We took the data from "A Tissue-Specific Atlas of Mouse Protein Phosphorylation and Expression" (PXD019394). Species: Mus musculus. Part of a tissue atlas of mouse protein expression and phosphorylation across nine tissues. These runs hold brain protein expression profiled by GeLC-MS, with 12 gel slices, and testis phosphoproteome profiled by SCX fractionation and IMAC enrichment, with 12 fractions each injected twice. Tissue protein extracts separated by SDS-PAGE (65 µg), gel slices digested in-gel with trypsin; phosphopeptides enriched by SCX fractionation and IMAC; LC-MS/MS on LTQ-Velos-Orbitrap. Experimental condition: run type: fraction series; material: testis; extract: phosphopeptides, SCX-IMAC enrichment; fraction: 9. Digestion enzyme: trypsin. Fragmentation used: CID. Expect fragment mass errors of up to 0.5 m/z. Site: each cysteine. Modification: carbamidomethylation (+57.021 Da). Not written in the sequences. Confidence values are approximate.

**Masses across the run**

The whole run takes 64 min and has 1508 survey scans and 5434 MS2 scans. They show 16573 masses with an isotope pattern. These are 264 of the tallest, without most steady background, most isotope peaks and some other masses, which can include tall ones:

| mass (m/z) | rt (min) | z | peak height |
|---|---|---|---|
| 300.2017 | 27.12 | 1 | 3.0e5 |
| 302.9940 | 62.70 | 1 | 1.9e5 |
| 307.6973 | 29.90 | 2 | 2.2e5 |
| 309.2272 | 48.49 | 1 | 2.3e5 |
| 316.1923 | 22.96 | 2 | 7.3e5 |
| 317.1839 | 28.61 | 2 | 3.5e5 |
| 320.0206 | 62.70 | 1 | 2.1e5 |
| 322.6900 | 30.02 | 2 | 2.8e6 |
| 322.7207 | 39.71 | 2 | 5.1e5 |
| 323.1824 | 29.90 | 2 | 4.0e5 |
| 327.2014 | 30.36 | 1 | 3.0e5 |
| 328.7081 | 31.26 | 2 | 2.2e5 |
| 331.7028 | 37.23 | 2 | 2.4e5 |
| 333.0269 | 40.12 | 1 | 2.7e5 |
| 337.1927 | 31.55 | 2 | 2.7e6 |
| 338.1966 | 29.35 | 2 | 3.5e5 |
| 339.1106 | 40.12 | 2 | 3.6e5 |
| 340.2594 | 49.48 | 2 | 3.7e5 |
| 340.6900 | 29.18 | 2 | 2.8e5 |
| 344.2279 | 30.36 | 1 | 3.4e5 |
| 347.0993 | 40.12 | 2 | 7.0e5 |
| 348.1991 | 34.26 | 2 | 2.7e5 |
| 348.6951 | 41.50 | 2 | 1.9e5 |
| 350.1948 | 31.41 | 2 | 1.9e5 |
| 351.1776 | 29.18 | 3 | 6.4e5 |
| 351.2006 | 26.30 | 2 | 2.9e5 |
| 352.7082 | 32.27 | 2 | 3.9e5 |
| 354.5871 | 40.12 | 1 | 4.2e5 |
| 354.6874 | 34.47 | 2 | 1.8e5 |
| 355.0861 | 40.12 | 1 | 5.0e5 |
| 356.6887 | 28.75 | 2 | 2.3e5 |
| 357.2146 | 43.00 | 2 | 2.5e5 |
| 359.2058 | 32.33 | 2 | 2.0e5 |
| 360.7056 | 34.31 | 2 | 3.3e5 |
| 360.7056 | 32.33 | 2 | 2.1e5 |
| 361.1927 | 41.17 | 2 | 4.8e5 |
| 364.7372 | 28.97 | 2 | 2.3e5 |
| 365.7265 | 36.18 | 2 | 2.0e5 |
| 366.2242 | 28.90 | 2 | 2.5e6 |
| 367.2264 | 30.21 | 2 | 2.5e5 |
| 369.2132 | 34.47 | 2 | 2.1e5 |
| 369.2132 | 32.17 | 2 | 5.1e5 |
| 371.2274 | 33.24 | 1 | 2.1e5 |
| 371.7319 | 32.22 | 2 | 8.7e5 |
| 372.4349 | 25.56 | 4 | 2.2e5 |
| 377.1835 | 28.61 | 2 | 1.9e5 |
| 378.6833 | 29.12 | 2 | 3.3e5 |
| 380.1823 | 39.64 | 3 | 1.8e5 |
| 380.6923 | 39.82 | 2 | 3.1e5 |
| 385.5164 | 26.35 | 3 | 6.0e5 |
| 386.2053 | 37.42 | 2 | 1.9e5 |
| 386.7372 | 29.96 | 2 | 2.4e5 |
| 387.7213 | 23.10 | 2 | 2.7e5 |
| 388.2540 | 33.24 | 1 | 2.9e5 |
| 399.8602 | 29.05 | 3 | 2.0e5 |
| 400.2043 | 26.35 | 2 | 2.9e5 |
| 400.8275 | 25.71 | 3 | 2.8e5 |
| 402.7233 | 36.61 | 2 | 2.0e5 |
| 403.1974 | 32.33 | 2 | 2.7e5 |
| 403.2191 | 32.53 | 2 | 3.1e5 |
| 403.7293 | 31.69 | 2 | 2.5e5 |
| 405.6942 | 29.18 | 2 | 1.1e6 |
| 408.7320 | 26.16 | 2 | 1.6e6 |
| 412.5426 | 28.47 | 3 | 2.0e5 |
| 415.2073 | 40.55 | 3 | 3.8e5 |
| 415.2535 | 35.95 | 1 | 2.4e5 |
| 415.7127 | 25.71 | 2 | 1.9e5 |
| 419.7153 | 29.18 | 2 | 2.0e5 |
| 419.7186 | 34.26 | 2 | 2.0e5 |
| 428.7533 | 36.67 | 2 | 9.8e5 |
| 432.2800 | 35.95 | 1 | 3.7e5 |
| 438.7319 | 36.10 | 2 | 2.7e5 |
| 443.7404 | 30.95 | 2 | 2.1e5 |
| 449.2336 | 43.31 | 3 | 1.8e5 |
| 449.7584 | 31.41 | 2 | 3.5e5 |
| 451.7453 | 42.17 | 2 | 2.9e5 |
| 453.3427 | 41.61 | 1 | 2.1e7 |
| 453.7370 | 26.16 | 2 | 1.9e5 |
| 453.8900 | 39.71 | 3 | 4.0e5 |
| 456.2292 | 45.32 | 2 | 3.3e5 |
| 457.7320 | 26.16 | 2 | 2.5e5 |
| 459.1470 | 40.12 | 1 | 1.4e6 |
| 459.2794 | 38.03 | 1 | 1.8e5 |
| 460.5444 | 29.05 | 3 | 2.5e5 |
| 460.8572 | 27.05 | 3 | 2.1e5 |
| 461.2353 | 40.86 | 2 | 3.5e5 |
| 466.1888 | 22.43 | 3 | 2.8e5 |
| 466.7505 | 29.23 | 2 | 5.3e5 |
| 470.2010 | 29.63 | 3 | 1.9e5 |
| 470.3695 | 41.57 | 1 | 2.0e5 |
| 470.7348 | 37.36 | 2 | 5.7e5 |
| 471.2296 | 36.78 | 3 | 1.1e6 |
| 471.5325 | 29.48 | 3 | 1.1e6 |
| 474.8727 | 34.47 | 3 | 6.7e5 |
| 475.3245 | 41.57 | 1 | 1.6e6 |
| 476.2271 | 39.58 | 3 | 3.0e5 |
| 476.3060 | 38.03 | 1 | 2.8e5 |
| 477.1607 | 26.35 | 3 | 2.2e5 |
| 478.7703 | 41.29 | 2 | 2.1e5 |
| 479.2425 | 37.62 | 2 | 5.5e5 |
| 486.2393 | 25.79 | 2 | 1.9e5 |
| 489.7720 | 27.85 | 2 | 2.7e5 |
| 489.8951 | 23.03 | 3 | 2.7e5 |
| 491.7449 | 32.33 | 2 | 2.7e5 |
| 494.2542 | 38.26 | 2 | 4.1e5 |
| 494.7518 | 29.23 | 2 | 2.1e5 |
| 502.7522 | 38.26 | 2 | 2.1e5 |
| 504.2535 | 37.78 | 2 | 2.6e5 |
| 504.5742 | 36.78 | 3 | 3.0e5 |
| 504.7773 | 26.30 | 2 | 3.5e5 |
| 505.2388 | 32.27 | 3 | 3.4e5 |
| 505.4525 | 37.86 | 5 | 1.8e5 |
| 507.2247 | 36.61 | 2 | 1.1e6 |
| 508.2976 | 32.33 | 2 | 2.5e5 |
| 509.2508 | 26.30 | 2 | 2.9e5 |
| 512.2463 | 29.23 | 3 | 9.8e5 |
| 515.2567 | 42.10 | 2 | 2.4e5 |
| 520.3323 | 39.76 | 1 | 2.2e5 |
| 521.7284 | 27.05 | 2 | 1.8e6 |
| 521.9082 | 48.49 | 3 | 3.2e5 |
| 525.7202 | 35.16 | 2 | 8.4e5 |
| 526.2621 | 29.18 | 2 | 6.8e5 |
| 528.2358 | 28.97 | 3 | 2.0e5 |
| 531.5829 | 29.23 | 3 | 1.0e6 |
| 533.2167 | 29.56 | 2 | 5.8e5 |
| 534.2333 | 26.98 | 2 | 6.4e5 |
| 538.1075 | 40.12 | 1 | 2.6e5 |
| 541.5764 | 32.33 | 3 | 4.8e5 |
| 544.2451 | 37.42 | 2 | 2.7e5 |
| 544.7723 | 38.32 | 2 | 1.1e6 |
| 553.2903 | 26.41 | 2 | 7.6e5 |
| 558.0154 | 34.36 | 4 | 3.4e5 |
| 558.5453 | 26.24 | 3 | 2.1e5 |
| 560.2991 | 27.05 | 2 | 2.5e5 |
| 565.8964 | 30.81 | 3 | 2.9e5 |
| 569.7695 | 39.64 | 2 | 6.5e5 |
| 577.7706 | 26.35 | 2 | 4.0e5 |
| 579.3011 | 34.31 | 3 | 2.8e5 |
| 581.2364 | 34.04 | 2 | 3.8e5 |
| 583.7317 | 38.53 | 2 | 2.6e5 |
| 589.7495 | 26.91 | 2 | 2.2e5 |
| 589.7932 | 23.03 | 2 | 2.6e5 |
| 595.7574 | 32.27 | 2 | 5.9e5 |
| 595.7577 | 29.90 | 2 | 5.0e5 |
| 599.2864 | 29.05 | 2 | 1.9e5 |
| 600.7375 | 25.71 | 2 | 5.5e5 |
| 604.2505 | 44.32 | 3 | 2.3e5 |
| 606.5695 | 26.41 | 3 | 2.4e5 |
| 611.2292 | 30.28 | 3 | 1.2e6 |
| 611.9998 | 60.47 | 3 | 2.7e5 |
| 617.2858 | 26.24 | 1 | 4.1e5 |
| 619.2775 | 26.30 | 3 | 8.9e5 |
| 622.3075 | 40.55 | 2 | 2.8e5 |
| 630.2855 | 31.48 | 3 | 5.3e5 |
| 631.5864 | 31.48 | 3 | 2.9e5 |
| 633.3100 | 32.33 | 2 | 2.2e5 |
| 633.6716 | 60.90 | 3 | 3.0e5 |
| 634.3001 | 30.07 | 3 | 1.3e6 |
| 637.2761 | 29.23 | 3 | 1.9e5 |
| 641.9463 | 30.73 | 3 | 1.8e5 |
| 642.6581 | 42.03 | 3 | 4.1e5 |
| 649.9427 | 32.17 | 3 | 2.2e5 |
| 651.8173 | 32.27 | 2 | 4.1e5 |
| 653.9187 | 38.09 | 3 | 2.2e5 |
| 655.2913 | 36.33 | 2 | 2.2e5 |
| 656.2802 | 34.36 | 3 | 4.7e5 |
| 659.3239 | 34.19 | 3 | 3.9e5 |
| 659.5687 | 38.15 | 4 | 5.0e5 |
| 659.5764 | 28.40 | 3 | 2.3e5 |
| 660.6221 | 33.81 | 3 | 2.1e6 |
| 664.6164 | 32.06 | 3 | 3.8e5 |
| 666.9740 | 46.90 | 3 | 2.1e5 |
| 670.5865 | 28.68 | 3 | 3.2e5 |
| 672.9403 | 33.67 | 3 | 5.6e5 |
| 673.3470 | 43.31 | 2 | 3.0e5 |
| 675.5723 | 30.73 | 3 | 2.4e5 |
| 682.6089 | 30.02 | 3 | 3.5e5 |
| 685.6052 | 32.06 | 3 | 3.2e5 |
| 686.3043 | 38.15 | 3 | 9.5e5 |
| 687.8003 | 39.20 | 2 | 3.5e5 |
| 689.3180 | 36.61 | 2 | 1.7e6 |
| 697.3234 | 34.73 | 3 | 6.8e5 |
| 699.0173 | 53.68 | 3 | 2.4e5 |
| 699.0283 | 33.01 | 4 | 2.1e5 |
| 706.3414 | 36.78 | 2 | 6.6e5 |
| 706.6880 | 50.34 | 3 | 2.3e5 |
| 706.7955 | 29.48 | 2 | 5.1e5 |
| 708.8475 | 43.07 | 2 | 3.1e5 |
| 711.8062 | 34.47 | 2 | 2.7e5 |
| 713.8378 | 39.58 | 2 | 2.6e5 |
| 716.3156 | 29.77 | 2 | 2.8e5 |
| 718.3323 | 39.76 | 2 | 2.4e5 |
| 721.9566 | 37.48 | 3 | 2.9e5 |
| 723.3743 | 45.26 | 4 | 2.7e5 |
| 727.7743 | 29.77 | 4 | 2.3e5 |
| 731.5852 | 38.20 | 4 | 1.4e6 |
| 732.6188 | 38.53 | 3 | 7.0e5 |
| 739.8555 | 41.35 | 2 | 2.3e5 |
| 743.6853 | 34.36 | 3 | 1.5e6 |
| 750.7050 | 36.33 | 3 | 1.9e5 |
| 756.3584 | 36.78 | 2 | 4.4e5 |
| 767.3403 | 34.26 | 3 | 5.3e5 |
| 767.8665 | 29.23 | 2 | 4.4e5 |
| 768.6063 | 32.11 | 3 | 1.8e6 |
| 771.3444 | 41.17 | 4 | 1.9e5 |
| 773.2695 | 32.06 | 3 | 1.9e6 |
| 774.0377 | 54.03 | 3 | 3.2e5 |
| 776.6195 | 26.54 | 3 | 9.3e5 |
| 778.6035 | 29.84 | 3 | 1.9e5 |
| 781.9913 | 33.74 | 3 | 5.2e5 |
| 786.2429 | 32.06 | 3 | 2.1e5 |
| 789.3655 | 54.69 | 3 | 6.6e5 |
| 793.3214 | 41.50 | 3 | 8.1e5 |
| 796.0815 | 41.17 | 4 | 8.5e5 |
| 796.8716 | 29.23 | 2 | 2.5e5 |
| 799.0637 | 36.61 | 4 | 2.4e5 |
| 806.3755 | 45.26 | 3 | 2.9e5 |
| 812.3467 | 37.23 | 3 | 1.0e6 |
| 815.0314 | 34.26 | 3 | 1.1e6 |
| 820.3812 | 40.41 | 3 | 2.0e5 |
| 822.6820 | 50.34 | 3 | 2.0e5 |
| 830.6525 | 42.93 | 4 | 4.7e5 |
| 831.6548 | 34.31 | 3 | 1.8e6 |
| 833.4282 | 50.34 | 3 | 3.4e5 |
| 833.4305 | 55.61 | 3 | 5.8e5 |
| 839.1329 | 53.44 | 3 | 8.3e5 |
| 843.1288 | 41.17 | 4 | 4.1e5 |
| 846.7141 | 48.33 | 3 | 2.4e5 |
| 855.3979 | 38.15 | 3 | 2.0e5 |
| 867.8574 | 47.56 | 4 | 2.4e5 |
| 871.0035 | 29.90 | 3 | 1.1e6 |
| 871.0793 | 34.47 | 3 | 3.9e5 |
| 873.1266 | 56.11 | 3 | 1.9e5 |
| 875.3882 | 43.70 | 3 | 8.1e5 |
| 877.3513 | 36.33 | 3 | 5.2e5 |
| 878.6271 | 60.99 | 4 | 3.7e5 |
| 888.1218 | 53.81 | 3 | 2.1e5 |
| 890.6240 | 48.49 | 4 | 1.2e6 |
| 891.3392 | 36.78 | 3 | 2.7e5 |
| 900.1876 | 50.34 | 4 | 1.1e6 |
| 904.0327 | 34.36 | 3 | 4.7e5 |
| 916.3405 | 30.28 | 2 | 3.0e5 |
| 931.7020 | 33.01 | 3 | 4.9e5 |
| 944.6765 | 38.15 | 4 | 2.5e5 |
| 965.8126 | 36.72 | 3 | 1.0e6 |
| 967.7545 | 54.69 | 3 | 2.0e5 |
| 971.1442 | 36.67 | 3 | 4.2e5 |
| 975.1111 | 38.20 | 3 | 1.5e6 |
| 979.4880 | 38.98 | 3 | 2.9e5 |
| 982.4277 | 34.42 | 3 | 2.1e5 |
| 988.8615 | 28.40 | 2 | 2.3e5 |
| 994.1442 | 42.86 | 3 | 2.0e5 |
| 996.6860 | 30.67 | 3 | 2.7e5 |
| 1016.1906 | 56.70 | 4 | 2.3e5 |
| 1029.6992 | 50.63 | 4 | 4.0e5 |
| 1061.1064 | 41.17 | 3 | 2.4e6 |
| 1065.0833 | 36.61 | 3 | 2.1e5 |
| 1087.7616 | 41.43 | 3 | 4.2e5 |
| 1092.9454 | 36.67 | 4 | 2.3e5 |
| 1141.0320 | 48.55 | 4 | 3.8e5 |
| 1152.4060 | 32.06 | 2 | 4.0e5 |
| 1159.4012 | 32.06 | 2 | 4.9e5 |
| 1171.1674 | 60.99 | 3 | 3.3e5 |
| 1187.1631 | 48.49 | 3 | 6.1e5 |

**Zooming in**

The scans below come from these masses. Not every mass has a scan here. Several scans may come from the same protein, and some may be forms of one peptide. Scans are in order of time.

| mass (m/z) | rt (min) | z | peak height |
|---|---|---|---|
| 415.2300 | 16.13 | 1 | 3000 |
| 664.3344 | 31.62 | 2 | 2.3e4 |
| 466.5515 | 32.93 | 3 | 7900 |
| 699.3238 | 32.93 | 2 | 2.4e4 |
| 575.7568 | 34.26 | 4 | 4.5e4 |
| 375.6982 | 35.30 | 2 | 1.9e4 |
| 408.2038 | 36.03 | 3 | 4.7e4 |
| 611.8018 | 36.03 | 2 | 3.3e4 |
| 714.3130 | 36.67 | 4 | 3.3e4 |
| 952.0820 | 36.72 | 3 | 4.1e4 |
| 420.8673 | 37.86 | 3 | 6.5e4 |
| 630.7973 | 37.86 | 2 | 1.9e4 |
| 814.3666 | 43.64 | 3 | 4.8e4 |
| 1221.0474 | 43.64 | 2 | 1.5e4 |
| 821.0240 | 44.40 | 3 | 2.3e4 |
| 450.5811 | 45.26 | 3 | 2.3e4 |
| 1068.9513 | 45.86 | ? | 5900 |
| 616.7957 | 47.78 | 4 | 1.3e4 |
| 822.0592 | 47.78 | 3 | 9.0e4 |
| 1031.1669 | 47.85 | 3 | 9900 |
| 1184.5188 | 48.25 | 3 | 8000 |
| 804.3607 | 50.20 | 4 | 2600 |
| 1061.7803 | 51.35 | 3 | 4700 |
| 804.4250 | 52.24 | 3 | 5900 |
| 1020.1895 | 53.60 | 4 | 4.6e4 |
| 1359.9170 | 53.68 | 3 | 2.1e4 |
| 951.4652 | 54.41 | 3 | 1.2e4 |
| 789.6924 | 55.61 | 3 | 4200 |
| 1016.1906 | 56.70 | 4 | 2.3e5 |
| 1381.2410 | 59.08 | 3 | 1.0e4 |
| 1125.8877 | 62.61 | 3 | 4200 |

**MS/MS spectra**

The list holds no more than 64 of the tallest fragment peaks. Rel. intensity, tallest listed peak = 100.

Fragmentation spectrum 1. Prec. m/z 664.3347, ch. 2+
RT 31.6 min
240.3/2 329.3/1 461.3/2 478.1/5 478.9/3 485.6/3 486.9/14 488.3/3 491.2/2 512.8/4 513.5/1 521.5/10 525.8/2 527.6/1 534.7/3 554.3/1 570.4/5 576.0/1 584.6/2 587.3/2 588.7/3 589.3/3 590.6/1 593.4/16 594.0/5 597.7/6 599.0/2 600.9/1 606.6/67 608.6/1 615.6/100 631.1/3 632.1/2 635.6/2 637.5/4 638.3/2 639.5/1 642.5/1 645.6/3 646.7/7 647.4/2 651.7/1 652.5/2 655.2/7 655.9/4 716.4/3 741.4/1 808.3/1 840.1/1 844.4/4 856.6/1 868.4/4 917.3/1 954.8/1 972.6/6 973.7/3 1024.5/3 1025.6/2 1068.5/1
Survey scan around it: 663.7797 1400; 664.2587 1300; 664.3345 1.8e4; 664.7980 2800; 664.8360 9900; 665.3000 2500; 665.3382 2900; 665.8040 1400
Marked peaks: 488.3 is y4 | 716.4 is y6 +EV | 844.4 is y7 +K | 972.6 is y8 +Q | 486.9 is y8++ | 521.5 is y9-H3PO4++ | 615.6 is prec-H3PO4++ | 973.7 is y8 iso1
Candidate sequences: {"STS[Phospho]QKEVTVLR": "moderate, 75%", "S[Phospho]TSQKEVTVLR": "very low, 20%"}
From: Acrosomal protein KIAA1210 (Kiaa1210, E9Q0C6)

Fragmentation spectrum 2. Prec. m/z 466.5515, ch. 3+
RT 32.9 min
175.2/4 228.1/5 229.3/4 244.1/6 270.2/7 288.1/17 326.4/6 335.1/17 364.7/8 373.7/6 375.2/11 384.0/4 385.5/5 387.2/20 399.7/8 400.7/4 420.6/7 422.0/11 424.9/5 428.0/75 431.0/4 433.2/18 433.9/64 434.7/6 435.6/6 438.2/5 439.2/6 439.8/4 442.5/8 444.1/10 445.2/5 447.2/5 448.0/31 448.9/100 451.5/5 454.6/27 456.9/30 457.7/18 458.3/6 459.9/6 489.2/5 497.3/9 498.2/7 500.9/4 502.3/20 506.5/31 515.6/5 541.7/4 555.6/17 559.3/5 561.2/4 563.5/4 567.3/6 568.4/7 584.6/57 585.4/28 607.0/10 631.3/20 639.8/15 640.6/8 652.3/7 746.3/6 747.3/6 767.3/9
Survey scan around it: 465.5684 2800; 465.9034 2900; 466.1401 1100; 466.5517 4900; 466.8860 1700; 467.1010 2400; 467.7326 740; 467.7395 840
Marked peaks: 175.2 is y1 +R | 288.1 is y2 +I | 387.2 is y3 +V | 502.3 is y4 +D | 631.3 is y5 +E | 746.3 is y6 +D | 373.7 is y6++ | 652.3 is b5 | 767.3 is b6 +D | 448.9 is b7++ +E | 506.5 is b8++ +D | 364.7 is y6-H2O++ | 335.1 is b6-H3PO4++ | 375.2 is b6-H2O++ | 399.7 is b7-H3PO4++ | 497.3 is b8-H2O++ | 555.6 is b9++ or y9-H2O++ | 433.9 is prec-H3PO4+++
Candidate sequences: {"RLS[Phospho]QSDEDVIR": "high, 90%", "RLSQS[Phospho]DEDVIR": "very low, 5%"}
From: WD repeat-containing protein 26 (Wdr26, Q8C6G8)

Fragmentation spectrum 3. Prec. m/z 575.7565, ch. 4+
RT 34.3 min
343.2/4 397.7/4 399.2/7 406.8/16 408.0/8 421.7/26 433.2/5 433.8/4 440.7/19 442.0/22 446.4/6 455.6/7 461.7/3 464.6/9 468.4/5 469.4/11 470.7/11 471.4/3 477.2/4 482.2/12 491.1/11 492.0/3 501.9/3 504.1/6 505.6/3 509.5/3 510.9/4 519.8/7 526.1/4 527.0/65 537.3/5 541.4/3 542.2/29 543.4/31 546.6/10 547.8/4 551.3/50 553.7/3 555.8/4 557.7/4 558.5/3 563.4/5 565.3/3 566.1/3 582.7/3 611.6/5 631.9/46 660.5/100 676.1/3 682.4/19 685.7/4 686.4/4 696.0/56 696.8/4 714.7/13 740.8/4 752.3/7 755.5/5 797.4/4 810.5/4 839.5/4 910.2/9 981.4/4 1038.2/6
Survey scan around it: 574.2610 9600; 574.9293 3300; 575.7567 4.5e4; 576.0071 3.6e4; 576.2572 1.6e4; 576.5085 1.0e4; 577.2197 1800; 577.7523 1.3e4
Marked peaks: 631.9 is y12++ | 421.7 is y12+++ | 660.5 is y13++ +G | 696.0 is y14++ +A | 464.6 is y14+++ | 797.4 is b7 | 910.2 is b8 +L | 981.4 is b9 +A | 491.1 is b9++ | 839.5 is y9-H3PO4 | 406.8 is b8-H3PO4++ | 470.7 is b10-H3PO4++ | 440.7 is y8++ or y13+++ | 469.4 is y9++ or y15-H3PO4+++ | 682.4 is b6 or b13++ | 551.3 is prec-H3PO4++++
Candidate sequences: {"S[Phospho]AASREDLAGPDIGAS[Phospho]PQGGRK": "low, 55%", "SAAS[Phospho]REDLAGPDIGAS[Phospho]PQGGRK": "very low, 35%"}
From: Ras-specific guanine nucleotide-releasing factor RalGPS2 (Ralgps2, Q9ERD6)

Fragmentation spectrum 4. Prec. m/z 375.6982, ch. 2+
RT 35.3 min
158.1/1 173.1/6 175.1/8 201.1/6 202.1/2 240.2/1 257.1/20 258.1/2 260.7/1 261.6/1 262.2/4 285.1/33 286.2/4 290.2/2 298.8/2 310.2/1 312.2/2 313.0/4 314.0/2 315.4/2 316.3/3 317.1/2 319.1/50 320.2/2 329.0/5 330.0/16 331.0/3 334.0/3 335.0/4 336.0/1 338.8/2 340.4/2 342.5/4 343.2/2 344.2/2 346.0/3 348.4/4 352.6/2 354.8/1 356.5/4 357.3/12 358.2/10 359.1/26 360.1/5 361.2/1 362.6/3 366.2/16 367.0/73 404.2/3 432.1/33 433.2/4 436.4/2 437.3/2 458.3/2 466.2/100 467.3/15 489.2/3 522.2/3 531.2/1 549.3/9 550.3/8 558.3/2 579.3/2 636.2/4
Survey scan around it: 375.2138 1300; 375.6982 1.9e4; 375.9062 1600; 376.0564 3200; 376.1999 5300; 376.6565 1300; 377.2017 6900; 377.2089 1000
Marked peaks: 175.1 is y1 +R | 262.2 is y2 +S | 319.1 is y3 +G | 466.2 is y4 +F | 636.2 is y6 +GL | 285.1 is b4 | 432.1 is b5 +F | 489.2 is b6 +G | 558.3 is b7-H2O | 257.1 is a4 | 404.2 is a5 | 367.0 is prec-H2O++ | 433.2 is b5 iso1 | 467.3 is y4 iso1
Candidate sequences: {"GGGLFGSR": "very high, 99%"}
From: ATP-dependent RNA helicase DDX4 (Ddx4, Q61496)

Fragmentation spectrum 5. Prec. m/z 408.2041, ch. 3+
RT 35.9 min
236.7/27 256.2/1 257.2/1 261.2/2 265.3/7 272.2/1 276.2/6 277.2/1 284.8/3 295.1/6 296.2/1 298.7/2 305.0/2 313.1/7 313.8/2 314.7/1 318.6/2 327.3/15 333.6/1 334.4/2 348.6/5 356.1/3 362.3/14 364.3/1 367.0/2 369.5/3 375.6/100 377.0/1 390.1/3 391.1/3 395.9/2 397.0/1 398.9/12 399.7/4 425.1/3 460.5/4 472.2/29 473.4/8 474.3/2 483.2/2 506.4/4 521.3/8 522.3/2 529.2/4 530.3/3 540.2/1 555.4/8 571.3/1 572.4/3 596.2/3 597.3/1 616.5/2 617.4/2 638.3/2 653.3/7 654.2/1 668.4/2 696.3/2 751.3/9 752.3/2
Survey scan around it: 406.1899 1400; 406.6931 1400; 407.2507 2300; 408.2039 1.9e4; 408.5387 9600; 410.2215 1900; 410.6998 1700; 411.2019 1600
Marked peaks: 276.2 is y2 +TR | 472.2 is y4 +PV | 236.7 is y4++ | 529.2 is y5 +G | 265.3 is y5++ | 555.4 is y9++ | 751.3 is b6 | 506.4 is y9-H3PO4++ | 596.2 is b5-H3PO4 | 298.7 is b5-H3PO4++ | 653.3 is b6-H3PO4 | 327.3 is b6-H3PO4++ | 375.6 is prec-H3PO4+++ | 473.4 is y4 iso1 | 597.3 is b5-H3PO4 iso1 | 654.2 is b6-H3PO4 iso1 | 752.3 is b6 iso1
Candidate sequences: {"LYHS[Phospho]LGPVTR": "very high, 99%"}
From: Ras-specific guanine nucleotide-releasing factor RalGPS2 (Ralgps2, Q9ERD6)

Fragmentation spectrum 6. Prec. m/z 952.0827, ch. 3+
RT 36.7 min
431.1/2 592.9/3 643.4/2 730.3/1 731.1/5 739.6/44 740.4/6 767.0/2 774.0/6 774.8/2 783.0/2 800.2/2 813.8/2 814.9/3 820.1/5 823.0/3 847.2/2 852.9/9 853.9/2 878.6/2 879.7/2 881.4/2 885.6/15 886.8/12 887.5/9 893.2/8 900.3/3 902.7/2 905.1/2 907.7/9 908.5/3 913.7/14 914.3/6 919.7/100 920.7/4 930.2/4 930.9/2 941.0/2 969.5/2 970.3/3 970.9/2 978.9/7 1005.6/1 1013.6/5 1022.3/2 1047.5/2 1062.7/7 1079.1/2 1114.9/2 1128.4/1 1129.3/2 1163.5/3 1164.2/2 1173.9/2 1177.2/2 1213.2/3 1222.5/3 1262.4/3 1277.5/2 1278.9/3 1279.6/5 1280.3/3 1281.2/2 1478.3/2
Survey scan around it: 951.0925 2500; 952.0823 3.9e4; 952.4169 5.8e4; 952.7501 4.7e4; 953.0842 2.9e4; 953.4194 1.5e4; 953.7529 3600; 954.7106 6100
Marked peaks: 592.9 is y10++ | 739.6 is y13++ +PPV | 978.9 is y17++ | 1062.7 is y18++ +S[Phospho] | 885.6 is y23+++ | 774.0 is y14-H3PO4++ | 1013.6 is y18-H3PO4++ | 1278.9 is y23-H3PO4++ | 852.9 is y23-H3PO4+++ | 1279.6 is b12-H3PO4 | 1163.5 is b21-H3PO4++ | 1213.2 is b22-H3PO4++ | 919.7 is prec-H3PO4+++
Candidate sequences: {"AELGMNDS[Phospho]PSQS[Phospho]PPVKRPCPDVQGK": "high, 90%", "AELGMNDS[Phospho]PS[Phospho]QSPPVKRPCPDVQGK": "very low, 5%"}
From: a variant or close relative of Acetyl-coenzyme A synthetase, cytoplasmic (Acss2, Q9QXG4)

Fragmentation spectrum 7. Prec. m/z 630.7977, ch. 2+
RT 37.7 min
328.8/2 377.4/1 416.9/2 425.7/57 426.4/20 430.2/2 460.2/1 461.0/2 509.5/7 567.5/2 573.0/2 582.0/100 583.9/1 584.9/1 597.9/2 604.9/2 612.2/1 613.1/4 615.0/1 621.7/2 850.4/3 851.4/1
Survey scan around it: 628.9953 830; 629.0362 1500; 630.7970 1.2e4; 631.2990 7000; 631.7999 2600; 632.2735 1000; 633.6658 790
Marked peaks: 850.4 is y7 | 425.7 is y7++ | 509.5 is y8++ +S[Phospho] | 582.0 is prec-H3PO4++ | 851.4 is y7 iso1
Candidate sequences: {"GWS[Phospho]PPPEVRR": "very high, 99%"}
From: Acetyl-coenzyme A synthetase, cytoplasmic (Acss2, Q9QXG4)

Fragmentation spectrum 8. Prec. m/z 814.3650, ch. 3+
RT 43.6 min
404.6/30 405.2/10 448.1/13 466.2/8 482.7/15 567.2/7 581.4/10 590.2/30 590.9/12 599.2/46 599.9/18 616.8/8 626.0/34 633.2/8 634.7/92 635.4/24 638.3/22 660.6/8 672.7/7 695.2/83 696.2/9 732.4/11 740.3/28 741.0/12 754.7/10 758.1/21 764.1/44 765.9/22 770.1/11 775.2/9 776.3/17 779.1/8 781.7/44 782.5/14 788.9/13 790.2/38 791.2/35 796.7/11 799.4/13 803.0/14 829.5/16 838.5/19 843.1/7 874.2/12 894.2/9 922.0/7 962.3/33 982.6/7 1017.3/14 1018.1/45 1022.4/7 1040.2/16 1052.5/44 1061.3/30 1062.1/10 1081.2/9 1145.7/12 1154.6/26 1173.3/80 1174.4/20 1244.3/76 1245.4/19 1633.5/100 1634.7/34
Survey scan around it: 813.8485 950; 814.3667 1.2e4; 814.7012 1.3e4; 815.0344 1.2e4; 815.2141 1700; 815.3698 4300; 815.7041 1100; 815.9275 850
Marked peaks: 765.9 is y6 | 962.3 is y8 +PV | 1173.3 is y10 +PN | 1244.3 is y11 +A | 1633.5 is y15 | 466.2 is b4 | 567.2 is b5 +T | 638.3 is b6 +A | 695.2 is b7 +G | 404.6 is b8++ +I | 982.6 is b10 +SS | 599.2 is b12++ +SQ | 634.7 is b13++ +A | 740.3 is b15++ +PN | 788.9 is b16++ +P | 838.5 is b17++ +V | 1018.1 is b20++ +DDE | 1061.3 is b21++ +S | 1154.6 is b22++ +W | 590.2 is b12-H2O++ | 829.5 is b17-H2O++ | 1052.5 is b21-H2O++ | 448.1 is b4-H2O or b9++ | 696.2 is b7 iso1 | 1174.4 is y10 iso1 | 1245.4 is y11 iso1 | 1634.7 is y15 iso1
Candidate sequences: {"HTLNTAGISSSQAPNPVDDESWD": "very high, 99%"}
From: ATP-dependent RNA helicase DDX4 (Ddx4, Q61496)

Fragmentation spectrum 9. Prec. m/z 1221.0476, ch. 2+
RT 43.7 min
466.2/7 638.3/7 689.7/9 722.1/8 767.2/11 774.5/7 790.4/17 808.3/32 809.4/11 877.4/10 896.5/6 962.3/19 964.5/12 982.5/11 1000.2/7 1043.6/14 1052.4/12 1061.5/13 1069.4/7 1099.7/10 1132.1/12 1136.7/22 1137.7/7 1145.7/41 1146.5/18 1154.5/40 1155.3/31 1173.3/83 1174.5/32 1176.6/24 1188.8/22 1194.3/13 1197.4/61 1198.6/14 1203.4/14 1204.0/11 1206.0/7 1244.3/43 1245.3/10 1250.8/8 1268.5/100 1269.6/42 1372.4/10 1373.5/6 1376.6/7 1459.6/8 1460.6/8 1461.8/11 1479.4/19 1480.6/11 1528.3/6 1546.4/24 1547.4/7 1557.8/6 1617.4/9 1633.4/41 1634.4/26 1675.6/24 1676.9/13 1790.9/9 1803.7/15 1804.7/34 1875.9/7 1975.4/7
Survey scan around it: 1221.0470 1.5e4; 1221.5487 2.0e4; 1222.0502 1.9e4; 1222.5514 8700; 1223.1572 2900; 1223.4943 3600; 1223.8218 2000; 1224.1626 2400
The same neutral mass as scan 8, in a different charge state and at about the same time. Shared peaks include that scan's b6, b10, b21++, b22++, y8, y10, y11 and y15.
Marked peaks: 962.3 is y8 | 1173.3 is y10 +PN | 1244.3 is y11 +A | 1372.4 is y12 +Q | 1459.6 is y13 +S | 1546.4 is y14 +S | 1633.4 is y15 +S | 1803.7 is y17 +GI | 466.2 is b4 | 638.3 is b6 +TA | 808.3 is b8 +GI | 982.5 is b10 +SS | 1069.4 is b11 +S | 1197.4 is b12 +Q | 1268.5 is b13 +A | 1479.4 is b15 +PN | 1675.6 is b17 +PV | 1790.9 is b18 +D | 1061.5 is b21++ +DES | 1154.5 is b22++ +W | 1528.3 is y14-H2O | 790.4 is b8-H2O | 877.4 is b9-H2O | 1052.4 is b11-NH3 or b21-H2O++ | 809.4 is b8 iso1 | 1174.5 is y10 iso1 | 1245.3 is y11 iso1 | 1269.6 is b13 iso1 | 1373.5 is y12 iso1 | 1460.6 is y13 iso1 | 1547.4 is y14 iso1 | 1634.4 is y15 iso1
Candidate sequences: {"HTLNTAGISSSQAPNPVDDESWD": "very high, 99%"}
From: ATP-dependent RNA helicase DDX4 (Ddx4, Q61496)

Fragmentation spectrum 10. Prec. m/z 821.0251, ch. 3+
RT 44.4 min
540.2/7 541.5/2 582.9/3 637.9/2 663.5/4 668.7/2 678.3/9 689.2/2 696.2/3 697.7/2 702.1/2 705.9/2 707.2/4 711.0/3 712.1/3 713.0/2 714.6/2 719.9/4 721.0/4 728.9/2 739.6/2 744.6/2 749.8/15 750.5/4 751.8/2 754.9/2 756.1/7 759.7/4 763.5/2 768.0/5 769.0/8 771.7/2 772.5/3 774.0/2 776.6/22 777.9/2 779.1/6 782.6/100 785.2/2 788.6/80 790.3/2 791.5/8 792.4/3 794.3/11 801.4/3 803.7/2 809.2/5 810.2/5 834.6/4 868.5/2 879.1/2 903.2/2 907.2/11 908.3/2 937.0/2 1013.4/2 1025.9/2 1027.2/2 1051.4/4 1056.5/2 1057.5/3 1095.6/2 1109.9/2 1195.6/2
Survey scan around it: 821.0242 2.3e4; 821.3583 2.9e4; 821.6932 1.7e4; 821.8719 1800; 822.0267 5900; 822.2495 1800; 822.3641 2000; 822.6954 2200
Marked peaks: 540.2 is y4 | 707.2 is y5 +S[Phospho] | 794.3 is y6 +S | 907.2 is y7 +I | 1025.9 is y19++ | 777.9 is b15++ | 689.2 is y5-H2O | 696.2 is y6-H3PO4 | 1195.6 is y11-H3PO4 | 678.3 is b13++ or y19-H2O+++ | 769.0 is b15-H2O++ or y21+++ | 788.6 is prec-H3PO4+++ | 908.3 is y7 iso1
Candidate sequences: {"RSS[Phospho]AGSLESNVEGSIISS[Phospho]PHMR": "low, 40%", "RS[Phospho]SAGSLESNVEGSIISS[Phospho]PHMR": "very low, 30%", "RSSAGS[Phospho]LESNVEGSIISS[Phospho]PHMR": "very low, 20%"}
From: IQ motif and Sec7 domain 1 (Iqsec1, E9PUA3)

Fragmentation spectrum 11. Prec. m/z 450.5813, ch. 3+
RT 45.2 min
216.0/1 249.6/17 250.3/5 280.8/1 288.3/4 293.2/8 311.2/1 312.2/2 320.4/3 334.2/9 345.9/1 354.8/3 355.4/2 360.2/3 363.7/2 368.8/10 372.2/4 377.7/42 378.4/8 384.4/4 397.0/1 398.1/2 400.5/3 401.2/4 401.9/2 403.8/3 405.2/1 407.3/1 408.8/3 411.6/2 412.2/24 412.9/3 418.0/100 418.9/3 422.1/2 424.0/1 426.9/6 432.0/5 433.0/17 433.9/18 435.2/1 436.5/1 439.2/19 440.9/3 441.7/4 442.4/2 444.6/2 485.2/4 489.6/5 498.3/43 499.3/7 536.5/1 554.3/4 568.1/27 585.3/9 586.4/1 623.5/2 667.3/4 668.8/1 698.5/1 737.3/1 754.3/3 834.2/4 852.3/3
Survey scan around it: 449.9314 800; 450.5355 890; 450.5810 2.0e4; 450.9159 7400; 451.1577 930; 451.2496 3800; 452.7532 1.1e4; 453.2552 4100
Marked peaks: 288.3 is y2 +IR | 401.2 is y3 +L | 498.3 is y4 +P | 249.6 is y4++ | 585.3 is y5 +S | 293.2 is y5++ | 433.0 is y7++ +S[Phospho]I | 568.1 is y9++ +RL | 372.2 is b3 +SQR | 485.2 is b4 +L | 852.3 is b7 +S[Phospho]IS | 440.9 is y8-H3PO4++ | 554.3 is b5-H3PO4 | 667.3 is b6-H3PO4 | 334.2 is b6-H3PO4++ | 754.3 is b7-H3PO4 | 377.7 is b7-H3PO4++ | 418.0 is prec-H3PO4+++ | 499.3 is y4 iso1 | 586.4 is y5 iso1
Candidate sequences: {"SQRLS[Phospho]ISPLIR": "very high, 99%"}
From: Acrosomal protein KIAA1210 (Kiaa1210, E9Q0C6)

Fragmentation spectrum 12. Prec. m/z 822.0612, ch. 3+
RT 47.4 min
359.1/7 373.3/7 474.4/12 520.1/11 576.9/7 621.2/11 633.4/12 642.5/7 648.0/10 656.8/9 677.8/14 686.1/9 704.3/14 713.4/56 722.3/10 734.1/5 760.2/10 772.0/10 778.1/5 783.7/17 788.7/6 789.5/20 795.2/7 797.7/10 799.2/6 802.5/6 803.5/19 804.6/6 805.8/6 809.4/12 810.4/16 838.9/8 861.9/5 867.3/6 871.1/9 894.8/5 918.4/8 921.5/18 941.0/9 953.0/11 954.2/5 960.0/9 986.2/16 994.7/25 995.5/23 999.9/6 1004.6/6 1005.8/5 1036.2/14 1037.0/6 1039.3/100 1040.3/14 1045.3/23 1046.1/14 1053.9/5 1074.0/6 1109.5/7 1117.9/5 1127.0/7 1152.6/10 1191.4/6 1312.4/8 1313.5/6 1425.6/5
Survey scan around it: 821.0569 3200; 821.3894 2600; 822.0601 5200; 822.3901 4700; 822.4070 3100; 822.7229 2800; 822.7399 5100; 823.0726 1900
Marked peaks: 1039.3 is y8 | 520.1 is y8++ | 1152.6 is y9 +L | 576.9 is y9++ | 797.7 is y14++ | 656.8 is b16++ | 1425.6 is b17 +L | 713.4 is b17++ | 648.0 is b16-H2O++ | 704.3 is b17-H2O++ | 867.3 is b20-H3PO4++ | 1004.6 is b22-H2O++ | 633.4 is y5 or y10++ | 789.5 is prec-H3PO4+++ | 1040.3 is y8 iso1
Candidate sequences: {"KSSAAAAAAAAAEGALLPQT[Phospho]PPS[Phospho]PR": "high, 90%"}
From: Ras-specific guanine nucleotide-releasing factor RalGPS2 (Ralgps2, Q9ERD6)

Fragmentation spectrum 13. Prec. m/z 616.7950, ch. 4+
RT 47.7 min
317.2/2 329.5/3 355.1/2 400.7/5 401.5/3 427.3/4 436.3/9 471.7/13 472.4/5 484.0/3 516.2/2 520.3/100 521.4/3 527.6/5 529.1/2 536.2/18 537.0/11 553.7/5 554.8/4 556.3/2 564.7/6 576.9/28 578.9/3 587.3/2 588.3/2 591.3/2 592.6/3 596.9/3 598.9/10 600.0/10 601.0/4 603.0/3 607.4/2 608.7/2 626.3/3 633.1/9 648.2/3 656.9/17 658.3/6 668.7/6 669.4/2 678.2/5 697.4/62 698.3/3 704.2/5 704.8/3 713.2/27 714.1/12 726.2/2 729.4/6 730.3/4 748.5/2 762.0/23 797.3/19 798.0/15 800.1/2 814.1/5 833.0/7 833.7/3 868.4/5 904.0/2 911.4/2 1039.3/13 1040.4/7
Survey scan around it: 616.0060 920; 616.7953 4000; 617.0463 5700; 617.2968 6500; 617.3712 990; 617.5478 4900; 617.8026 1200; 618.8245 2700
The same neutral mass as scan 12, in a different charge state and at about the same time. Shared peaks include that scan's b16++, y8, y8++, y9++ and y14++.
Marked peaks: 633.1 is y5 | 814.1 is y6 +T[Phospho] | 1039.3 is y8 +PQ | 520.3 is y8++ | 576.9 is y9++ +L | 697.4 is y12++ +GAL | 797.3 is y14++ +AE | 833.0 is y15++ +A | 868.4 is y16++ +A | 904.0 is y17++ +A | 516.2 is b6 | 587.3 is b7 +A | 658.3 is b8 +A | 729.4 is b9 +A | 436.3 is b11++ +AA | 656.9 is b16++ | 471.7 is b12++ or y7++ | 536.2 is y4 or b13++ | 713.2 is b17++ or y13-H3PO4++ | 762.0 is y13++ or b18++ | 730.3 is b9 iso1 | 1040.4 is y8 iso1
Candidate sequences: {"KSSAAAAAAAAAEGALLPQT[Phospho]PPS[Phospho]PR": "very high, 99%"}
From: Ras-specific guanine nucleotide-releasing factor RalGPS2 (Ralgps2, Q9ERD6)

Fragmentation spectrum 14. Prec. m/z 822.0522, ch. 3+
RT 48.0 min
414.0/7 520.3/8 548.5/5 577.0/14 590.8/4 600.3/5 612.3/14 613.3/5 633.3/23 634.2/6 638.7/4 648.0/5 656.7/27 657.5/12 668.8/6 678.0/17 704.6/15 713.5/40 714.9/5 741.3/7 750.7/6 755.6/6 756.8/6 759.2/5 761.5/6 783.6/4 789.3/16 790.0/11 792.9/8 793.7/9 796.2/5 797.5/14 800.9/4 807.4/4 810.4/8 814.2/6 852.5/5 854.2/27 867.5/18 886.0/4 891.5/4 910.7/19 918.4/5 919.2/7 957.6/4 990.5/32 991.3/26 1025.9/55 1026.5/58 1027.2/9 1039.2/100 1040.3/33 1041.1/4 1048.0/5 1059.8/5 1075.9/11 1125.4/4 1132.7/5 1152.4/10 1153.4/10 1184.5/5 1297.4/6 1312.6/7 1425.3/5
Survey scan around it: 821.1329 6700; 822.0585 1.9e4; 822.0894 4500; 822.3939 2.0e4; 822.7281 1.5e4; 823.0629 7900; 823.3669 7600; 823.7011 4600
The same neutral mass as scan 13, in a different charge state and at about the same time. Shared peaks include scan 13's b16++, y5, y6, y8, y8++, y9++ and y14++.
Marked peaks: 633.3 is y5 | 814.2 is y6 +T[Phospho] | 1039.2 is y8 +PQ | 520.3 is y8++ | 1152.4 is y9 +L | 577.0 is y9++ | 668.8 is y11++ +AL | 797.5 is y14++ +AEG | 600.3 is b15++ | 1312.6 is b16 +L | 656.7 is b16++ | 713.5 is b17++ +L | 796.2 is y6-H2O | 1075.9 is y23-H3PO4++ | 704.6 is b17-H2O++ | 867.5 is b20-H3PO4++ | 1048.0 is b23-H3PO4++ | 634.2 is y5 iso1 | 1040.3 is y8 iso1
Candidate sequences: {"KSSAAAAAAAAAEGALLPQT[Phospho]PPS[Phospho]PR": "high, 90%"}
From: Ras-specific guanine nucleotide-releasing factor RalGPS2 (Ralgps2, Q9ERD6)

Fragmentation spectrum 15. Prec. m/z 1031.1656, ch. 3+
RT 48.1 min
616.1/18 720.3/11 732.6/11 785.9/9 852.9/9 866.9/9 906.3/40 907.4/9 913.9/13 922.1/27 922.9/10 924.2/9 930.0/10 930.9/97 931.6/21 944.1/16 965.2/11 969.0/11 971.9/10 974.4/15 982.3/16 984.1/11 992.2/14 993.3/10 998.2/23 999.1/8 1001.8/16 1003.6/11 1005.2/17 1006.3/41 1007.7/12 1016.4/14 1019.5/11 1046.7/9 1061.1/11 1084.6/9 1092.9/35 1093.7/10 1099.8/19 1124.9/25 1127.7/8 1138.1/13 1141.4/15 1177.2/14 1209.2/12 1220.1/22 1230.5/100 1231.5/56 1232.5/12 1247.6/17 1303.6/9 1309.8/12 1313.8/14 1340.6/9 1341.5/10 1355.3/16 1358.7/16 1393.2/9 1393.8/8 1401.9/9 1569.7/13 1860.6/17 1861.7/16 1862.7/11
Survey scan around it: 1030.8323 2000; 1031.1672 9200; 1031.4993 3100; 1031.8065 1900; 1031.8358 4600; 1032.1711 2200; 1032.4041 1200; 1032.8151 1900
Marked peaks: 720.3 is y8 | 906.3 is y10 +SV | 1005.2 is y11 +V | 1230.5 is y13 +PQ | 1358.7 is y14 +Q | 1220.1 is y23++ | 974.4 is b9 | 1355.3 is b12 +SFF | 1569.7 is b14 +VD | 866.9 is b15++ +Y | 1860.6 is b16 +Q | 930.9 is b16++ | 1092.9 is b19++ +PQV | 1401.9 is b26++ | 1006.3 is y19-H2O++ | 907.4 is y10 iso1 | 1231.5 is y13 iso1 | 1861.7 is b16 iso1
Candidate sequences: {"ISEGHQPPQSFFVDYQPQVSVDSASAAAK selected as M+1": "high, 90%"}
From: Acrosomal protein KIAA1210 (Kiaa1210, E9Q0C6)

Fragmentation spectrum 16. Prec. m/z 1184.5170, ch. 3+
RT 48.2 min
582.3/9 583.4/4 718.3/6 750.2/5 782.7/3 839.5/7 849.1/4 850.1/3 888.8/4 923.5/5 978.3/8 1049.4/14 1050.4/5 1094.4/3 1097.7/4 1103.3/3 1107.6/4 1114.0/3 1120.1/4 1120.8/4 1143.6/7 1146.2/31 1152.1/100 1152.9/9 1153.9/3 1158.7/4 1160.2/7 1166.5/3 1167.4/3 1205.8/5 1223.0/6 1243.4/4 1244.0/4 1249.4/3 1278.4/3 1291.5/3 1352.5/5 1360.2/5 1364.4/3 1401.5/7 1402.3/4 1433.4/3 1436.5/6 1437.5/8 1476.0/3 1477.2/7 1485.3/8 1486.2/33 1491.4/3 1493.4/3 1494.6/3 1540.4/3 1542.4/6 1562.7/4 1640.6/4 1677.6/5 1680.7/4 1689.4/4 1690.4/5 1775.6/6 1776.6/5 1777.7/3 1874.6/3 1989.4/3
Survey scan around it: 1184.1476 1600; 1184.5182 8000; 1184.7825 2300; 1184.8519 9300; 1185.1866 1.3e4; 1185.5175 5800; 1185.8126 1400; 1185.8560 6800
Marked peaks: 718.3 is y6 | 978.3 is y8 +EM | 1049.4 is y9 +A | 1249.4 is y11 +EA | 1364.4 is y12 +D | 1775.6 is y15 +S[Phospho]DE | 1874.6 is y16 +V | 1146.2 is y20++ | 1223.0 is y22++ +GP | 1401.5 is y26++ | 1485.3 is y28++ +PA | 582.3 is b6 | 1107.6 is b12 | 1562.7 is b17 | 1094.4 is b22++ | 1677.6 is y15-H3PO4 | 1436.5 is y28-H3PO4++ | 923.5 is b20-H3PO4++ | 1167.4 is b24-H3PO4++ | 1640.6 is b33-H3PO4++ | 583.4 is b6 iso1 | 1050.4 is y9 iso1
Candidate sequences: {"KLGGLLPAGGENGPEATDVS[Phospho]DEDEAAEMEDEAVR": "high, 95%"}
From: 1-phosphatidylinositol 4,5-bisphosphate phosphodiesterase delta-1 (Plcd1, Q8R3B1)

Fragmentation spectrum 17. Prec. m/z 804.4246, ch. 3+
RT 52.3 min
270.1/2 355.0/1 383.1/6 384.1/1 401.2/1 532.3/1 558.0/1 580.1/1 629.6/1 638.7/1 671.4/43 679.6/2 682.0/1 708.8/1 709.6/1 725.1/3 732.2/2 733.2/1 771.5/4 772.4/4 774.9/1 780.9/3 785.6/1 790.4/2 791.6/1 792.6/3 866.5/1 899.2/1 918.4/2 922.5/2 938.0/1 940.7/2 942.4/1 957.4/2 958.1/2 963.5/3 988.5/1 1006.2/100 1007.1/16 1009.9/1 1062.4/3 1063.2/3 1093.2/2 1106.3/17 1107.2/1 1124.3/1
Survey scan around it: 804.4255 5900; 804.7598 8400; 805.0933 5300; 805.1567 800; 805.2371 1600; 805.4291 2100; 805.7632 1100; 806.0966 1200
Marked peaks: 963.5 is y8 | 957.4 is y16++ | 1006.2 is y17++ +P | 671.4 is y17+++ | 1062.4 is y18++ +L | 1106.3 is y19++ +S | 725.1 is b13++ | 383.1 is b4-H2O | 384.1 is b4-H2O iso1
Candidate sequences: {"SLSLPPTLPQREEPEWFSVAK": "high, 90%"}
From: Acrosomal protein KIAA1210 (Kiaa1210, E9Q0C6)

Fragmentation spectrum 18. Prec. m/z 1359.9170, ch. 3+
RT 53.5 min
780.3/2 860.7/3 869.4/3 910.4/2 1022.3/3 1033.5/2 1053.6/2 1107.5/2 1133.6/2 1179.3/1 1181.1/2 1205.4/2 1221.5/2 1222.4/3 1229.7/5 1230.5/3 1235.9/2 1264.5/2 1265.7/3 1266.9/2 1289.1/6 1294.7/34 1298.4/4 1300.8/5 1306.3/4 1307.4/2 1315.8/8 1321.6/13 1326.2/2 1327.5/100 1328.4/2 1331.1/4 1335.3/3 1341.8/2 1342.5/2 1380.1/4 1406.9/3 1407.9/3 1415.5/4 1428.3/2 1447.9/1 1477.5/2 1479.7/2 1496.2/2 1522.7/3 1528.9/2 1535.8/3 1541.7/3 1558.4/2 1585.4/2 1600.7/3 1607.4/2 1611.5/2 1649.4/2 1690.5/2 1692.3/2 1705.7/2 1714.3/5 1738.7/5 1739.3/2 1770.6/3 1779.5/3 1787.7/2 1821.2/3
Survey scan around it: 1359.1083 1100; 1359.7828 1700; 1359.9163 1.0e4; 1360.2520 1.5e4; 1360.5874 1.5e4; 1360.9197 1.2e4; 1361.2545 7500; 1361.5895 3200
Marked peaks: 780.3 is y6 | 1300.8 is y20++ | 1107.5 is b10 | 1222.4 is b11 +D | 1528.9 is b25++ | 1714.3 is b28++ +LEE | 1315.8 is y21-H3PO4++ | 1558.4 is y25-H3PO4++ | 1294.7 is b22-H3PO4++ | 1415.5 is b24-H3PO4++ | 1600.7 is b27-H3PO4++ | 1738.7 is b29-H3PO4++ | 1327.5 is prec-H3PO4+++
Candidate sequences: {"NASTSFQELEDKKELS[Phospho]EES[Phospho]EDEELQLEEFPM[Oxidation]LK": "high, 90%"}
From: DnaJ homolog subfamily C member 2 (Dnajc2, P54103)

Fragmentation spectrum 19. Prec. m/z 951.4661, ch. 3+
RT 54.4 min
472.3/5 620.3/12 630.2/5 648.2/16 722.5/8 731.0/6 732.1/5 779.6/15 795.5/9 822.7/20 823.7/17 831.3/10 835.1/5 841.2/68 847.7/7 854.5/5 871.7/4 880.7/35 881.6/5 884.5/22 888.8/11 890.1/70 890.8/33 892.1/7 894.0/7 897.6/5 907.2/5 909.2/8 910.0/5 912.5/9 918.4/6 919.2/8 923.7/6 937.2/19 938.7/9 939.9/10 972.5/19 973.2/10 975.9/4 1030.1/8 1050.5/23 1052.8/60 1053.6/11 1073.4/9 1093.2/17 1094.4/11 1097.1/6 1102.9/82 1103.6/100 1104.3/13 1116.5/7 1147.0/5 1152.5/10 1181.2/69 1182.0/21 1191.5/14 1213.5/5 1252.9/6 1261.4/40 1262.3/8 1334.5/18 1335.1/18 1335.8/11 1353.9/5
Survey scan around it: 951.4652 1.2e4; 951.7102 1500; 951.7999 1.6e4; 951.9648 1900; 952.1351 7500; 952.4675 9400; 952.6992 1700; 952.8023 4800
Marked peaks: 831.3 is y7 | 779.6 is y14++ | 822.7 is y15++ +S | 880.7 is y16++ +D | 937.2 is y17++ +L | 972.5 is y18++ +A | 1052.8 is y19++ +C | 1102.9 is y20++ +T | 1181.2 is y22++ +GV | 1261.4 is y23++ +C | 841.2 is y23+++ | 1335.1 is y24++ +F | 890.1 is y24+++ | 648.2 is b6 | 897.6 is b17++ | 1353.9 is b25++ | 620.3 is a6 | 1152.5 is y21++ or b22-H2O++
Candidate sequences: {"ALFCGVTCALDSDGNLVLDPTTKQEK": "very high, 99%"}
From: Exosome complex component RRP46 (Exosc5, Q9CRA8)

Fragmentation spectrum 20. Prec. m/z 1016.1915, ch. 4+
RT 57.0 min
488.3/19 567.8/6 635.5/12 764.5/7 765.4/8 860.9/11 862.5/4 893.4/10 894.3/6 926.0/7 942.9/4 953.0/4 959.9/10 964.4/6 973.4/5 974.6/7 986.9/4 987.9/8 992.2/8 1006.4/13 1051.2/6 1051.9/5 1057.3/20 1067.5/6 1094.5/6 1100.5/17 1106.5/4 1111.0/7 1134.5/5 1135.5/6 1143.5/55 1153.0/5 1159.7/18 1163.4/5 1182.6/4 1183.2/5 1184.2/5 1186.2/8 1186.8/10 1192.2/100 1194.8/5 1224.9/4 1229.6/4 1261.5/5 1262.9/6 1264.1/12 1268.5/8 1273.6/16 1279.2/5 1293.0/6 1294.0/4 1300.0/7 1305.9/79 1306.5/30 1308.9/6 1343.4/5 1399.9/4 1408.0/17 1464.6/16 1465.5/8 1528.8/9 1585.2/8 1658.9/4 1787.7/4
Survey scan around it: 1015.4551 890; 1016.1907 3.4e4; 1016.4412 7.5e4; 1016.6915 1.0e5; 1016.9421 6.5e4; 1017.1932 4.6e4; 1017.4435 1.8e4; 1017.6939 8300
Marked peaks: 488.3 is y4 | 635.5 is y5 +F | 764.5 is y6 +E | 893.4 is y7 +E | 1006.4 is y8 +L | 1134.5 is y9 +Q | 567.8 is y9++ | 1264.1 is y30+++ | 860.9 is b15++ | 1279.2 is b21++ | 1408.0 is b23++ +EE | 1464.6 is b24++ +L | 1528.8 is b25++ +Q | 1585.2 is b26++ +L | 1057.3 is b26+++ | 1100.5 is b27+++ +E | 1143.5 is b28+++ +E | 1305.9 is b32+++ | 1229.6 is y10-H2O | 974.6 is y16-H3PO4++ | 959.9 is b17-H3PO4++ | 1159.7 is b29-H3PO4+++ | 1273.6 is b32-H3PO4+++ | 1192.2 is b29+++ or b30-H3PO4+++ | 894.3 is y7 iso1
Candidate sequences: {"NASTSFQELEDKKELS[Phospho]EES[Phospho]EDEELQLEEFPMLK": "very low, 30%", "NASTS[Phospho]FQELEDKKELSEES[Phospho]EDEELQLEEFPMLK": "very low, 20%", "NAS[Phospho]TSFQELEDKKELSEES[Phospho]EDEELQLEEFPMLK": "very low, 20%", "NAST[Phospho]SFQELEDKKELSEES[Phospho]EDEELQLEEFPMLK": "very low, 10%"}
From: DnaJ homolog subfamily C member 2 (Dnajc2, P54103), if the peptide is right

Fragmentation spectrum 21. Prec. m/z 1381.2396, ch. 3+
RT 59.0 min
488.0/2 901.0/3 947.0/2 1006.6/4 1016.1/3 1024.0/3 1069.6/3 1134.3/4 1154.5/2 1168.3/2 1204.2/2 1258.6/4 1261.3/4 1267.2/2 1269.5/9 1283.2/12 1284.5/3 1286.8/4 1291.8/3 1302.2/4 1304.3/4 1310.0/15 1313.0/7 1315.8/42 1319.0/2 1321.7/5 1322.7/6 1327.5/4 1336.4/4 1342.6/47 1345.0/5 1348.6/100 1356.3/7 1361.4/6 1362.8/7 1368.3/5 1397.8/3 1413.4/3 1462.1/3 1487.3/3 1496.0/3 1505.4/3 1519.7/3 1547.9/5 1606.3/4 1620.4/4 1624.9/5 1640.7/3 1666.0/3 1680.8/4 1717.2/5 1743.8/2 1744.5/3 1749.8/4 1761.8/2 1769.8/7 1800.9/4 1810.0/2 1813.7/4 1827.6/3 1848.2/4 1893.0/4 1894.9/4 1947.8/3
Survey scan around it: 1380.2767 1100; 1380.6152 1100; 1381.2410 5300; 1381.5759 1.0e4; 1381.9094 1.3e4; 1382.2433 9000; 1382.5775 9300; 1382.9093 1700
Marked peaks: 1006.6 is y8 | 1749.8 is y14 | 1800.9 is b15 | 901.0 is b15++ | 1319.0 is b21++ | 1283.2 is y20-H2O++ | 1284.5 is b11-H2O | 1310.0 is b21-H2O++ | 1519.7 is b25-H3PO4++ | 1640.7 is b27-H3PO4++ | 1893.0 is b31-H3PO4++ | 1348.6 is prec-H3PO4+++
Candidate sequences: {"NAS[Phospho]TSFQELEDKKELS[Phospho]EES[Phospho]EDEELQLEEFPMLK": "very low, 20%", "NAS[Phospho]TS[Phospho]FQELEDKKELS[Phospho]EESEDEELQLEEFPMLK": "very low, 15%", "NASTS[Phospho]FQELEDKKELS[Phospho]EES[Phospho]EDEELQLEEFPMLK": "very low, 10%", "NAS[Phospho]TS[Phospho]FQELEDKKELSEES[Phospho]EDEELQLEEFPMLK": "very low, 10%"}
From: DnaJ homolog subfamily C member 2 (Dnajc2, P54103), if the peptide is right

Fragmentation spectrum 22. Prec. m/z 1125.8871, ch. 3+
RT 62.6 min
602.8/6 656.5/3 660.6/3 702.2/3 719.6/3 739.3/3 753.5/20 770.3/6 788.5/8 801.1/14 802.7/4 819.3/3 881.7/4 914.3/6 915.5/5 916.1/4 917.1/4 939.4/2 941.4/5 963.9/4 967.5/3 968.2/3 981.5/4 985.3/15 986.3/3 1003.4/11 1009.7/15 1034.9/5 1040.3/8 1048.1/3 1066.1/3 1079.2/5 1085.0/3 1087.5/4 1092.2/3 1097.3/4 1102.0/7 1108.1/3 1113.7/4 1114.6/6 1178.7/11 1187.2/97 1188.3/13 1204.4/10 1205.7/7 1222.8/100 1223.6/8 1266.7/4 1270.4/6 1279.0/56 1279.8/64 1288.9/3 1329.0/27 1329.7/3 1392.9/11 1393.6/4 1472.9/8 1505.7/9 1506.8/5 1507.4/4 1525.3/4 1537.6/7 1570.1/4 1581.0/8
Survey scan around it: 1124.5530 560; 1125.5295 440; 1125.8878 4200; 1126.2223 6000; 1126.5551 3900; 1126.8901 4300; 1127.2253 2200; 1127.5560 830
Marked peaks: 1204.4 is y10 | 1505.7 is y12 +WD | 753.5 is y12++ | 1009.7 is y18++ | 1187.2 is y21++ +EPE | 1222.8 is y22++ +A | 1279.0 is y23++ +L | 1392.9 is y25++ +QV | 1472.9 is y26++ +C | 1581.0 is y28++ +SE | 819.3 is b7 | 1003.4 is b9 +LA | 801.1 is b7-H2O | 914.3 is b8-H2O | 985.3 is b9-H2O | 1329.0 is y24++ or b24++ | 1506.8 is y12 iso1
Candidate sequences: {"SQSECQVLAEPEGVVAADWDILMQPPPRPR": "high, 90%"}
From: Acrosomal protein KIAA1210 (Kiaa1210, E9Q0C6)

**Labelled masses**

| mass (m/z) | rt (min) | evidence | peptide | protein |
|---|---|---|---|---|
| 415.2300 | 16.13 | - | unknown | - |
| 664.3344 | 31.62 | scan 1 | STS[Phospho]QKEVTVLR (site uncertain) | Kiaa1210 |
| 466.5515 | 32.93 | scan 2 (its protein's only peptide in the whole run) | RLS[Phospho]QSDEDVIR (site uncertain) | Wdr26 (rests on one peptide) |
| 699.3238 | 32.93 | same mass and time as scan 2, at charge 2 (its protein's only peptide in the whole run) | RLS[Phospho]QSDEDVIR (site uncertain) | Wdr26 (rests on one peptide) |
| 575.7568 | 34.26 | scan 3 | S[Phospho]AASREDLAGPDIGAS[Phospho]PQGGRK (site uncertain) | Ralgps2 |
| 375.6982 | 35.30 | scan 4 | GGGLFGSR | Ddx4 |
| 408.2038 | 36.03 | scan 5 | LYHS[Phospho]LGPVTR | Ralgps2 |
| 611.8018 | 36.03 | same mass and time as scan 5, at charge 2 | LYHS[Phospho]LGPVTR | Ralgps2 |
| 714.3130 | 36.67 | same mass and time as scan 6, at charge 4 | AELGMNDS[Phospho]PSQS[Phospho]PPVKRPCPDVQGK (site uncertain) | a variant or close relative of Acss2 |
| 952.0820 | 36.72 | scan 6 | AELGMNDS[Phospho]PSQS[Phospho]PPVKRPCPDVQGK (site uncertain) | a variant or close relative of Acss2 |
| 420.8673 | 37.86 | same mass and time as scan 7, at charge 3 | GWS[Phospho]PPPEVRR | Acss2 |
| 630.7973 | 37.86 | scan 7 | GWS[Phospho]PPPEVRR | Acss2 |
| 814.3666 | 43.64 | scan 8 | HTLNTAGISSSQAPNPVDDESWD | Ddx4 |
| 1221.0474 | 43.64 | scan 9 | HTLNTAGISSSQAPNPVDDESWD | Ddx4 |
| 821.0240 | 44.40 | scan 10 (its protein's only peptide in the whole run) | RSS[Phospho]AGSLESNVEGSIISS[Phospho]PHMR (site uncertain) | Iqsec1 (rests on one peptide) |
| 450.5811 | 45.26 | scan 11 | SQRLS[Phospho]ISPLIR | Kiaa1210 |
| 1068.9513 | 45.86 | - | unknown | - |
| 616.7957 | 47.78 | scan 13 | KSSAAAAAAAAAEGALLPQT[Phospho]PPS[Phospho]PR | Ralgps2 |
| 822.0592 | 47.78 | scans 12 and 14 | KSSAAAAAAAAAEGALLPQT[Phospho]PPS[Phospho]PR | Ralgps2 |
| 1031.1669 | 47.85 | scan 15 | ISEGHQPPQSFFVDYQPQVSVDSASAAAK selected as M+1 | Kiaa1210 |
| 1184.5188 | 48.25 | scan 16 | KLGGLLPAGGENGPEATDVS[Phospho]DEDEAAEMEDEAVR | Plcd1 |
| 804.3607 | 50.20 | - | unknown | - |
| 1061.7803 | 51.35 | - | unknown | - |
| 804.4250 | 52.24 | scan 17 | SLSLPPTLPQREEPEWFSVAK | Kiaa1210 |
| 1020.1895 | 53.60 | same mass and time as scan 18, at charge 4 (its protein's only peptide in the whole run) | NASTSFQELEDKKELS[Phospho]EES[Phospho]EDEELQLEEFPM[Oxidation]LK | Dnajc2 (rests on one peptide) |
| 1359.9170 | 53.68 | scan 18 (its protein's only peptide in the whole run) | NASTSFQELEDKKELS[Phospho]EES[Phospho]EDEELQLEEFPM[Oxidation]LK | Dnajc2 (rests on one peptide) |
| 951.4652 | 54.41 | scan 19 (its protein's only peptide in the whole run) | ALFCGVTCALDSDGNLVLDPTTKQEK | Exosc5 (rests on one peptide) |
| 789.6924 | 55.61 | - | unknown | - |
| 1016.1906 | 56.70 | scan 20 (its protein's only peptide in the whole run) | NASTSFQELEDKKELS[Phospho]EES[Phospho]EDEELQLEEFPMLK (only a guess) | Dnajc2, if the peptide is right (rests on one peptide) |
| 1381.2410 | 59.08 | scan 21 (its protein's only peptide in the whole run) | NAS[Phospho]TSFQELEDKKELS[Phospho]EES[Phospho]EDEELQLEEFPMLK (only a guess) | Dnajc2, if the peptide is right (rests on one peptide) |
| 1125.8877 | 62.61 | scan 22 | SQSECQVLAEPEGVVAADWDILMQPPPRPR | Kiaa1210 |

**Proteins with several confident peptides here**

- Scans 1, 11, 15, 17 and 22: 5 peptides of Acrosomal protein KIAA1210 (Kiaa1210, E9Q0C6). These scans cover residues 115-125, 415-425, 756-785, 1392-1420 and 1603-1623 of its 1637 residues.
- Scans 3, 5, 12, 13 and 14: 3 peptides of Ras-specific guanine nucleotide-releasing factor RalGPS2 (Ralgps2, Q9ERD6). These scans cover residues 293-338 and 426-435 of its 590 residues.
- Scans 4, 8 and 9: 2 peptides of ATP-dependent RNA helicase DDX4 (Ddx4, Q61496). These scans cover residues 153-160 and 680-702 of its 702 residues.
- Scans 6 and 7: 2 peptides of Acetyl-coenzyme A synthetase, cytoplasmic (Acss2, Q9QXG4) or of its close relatives.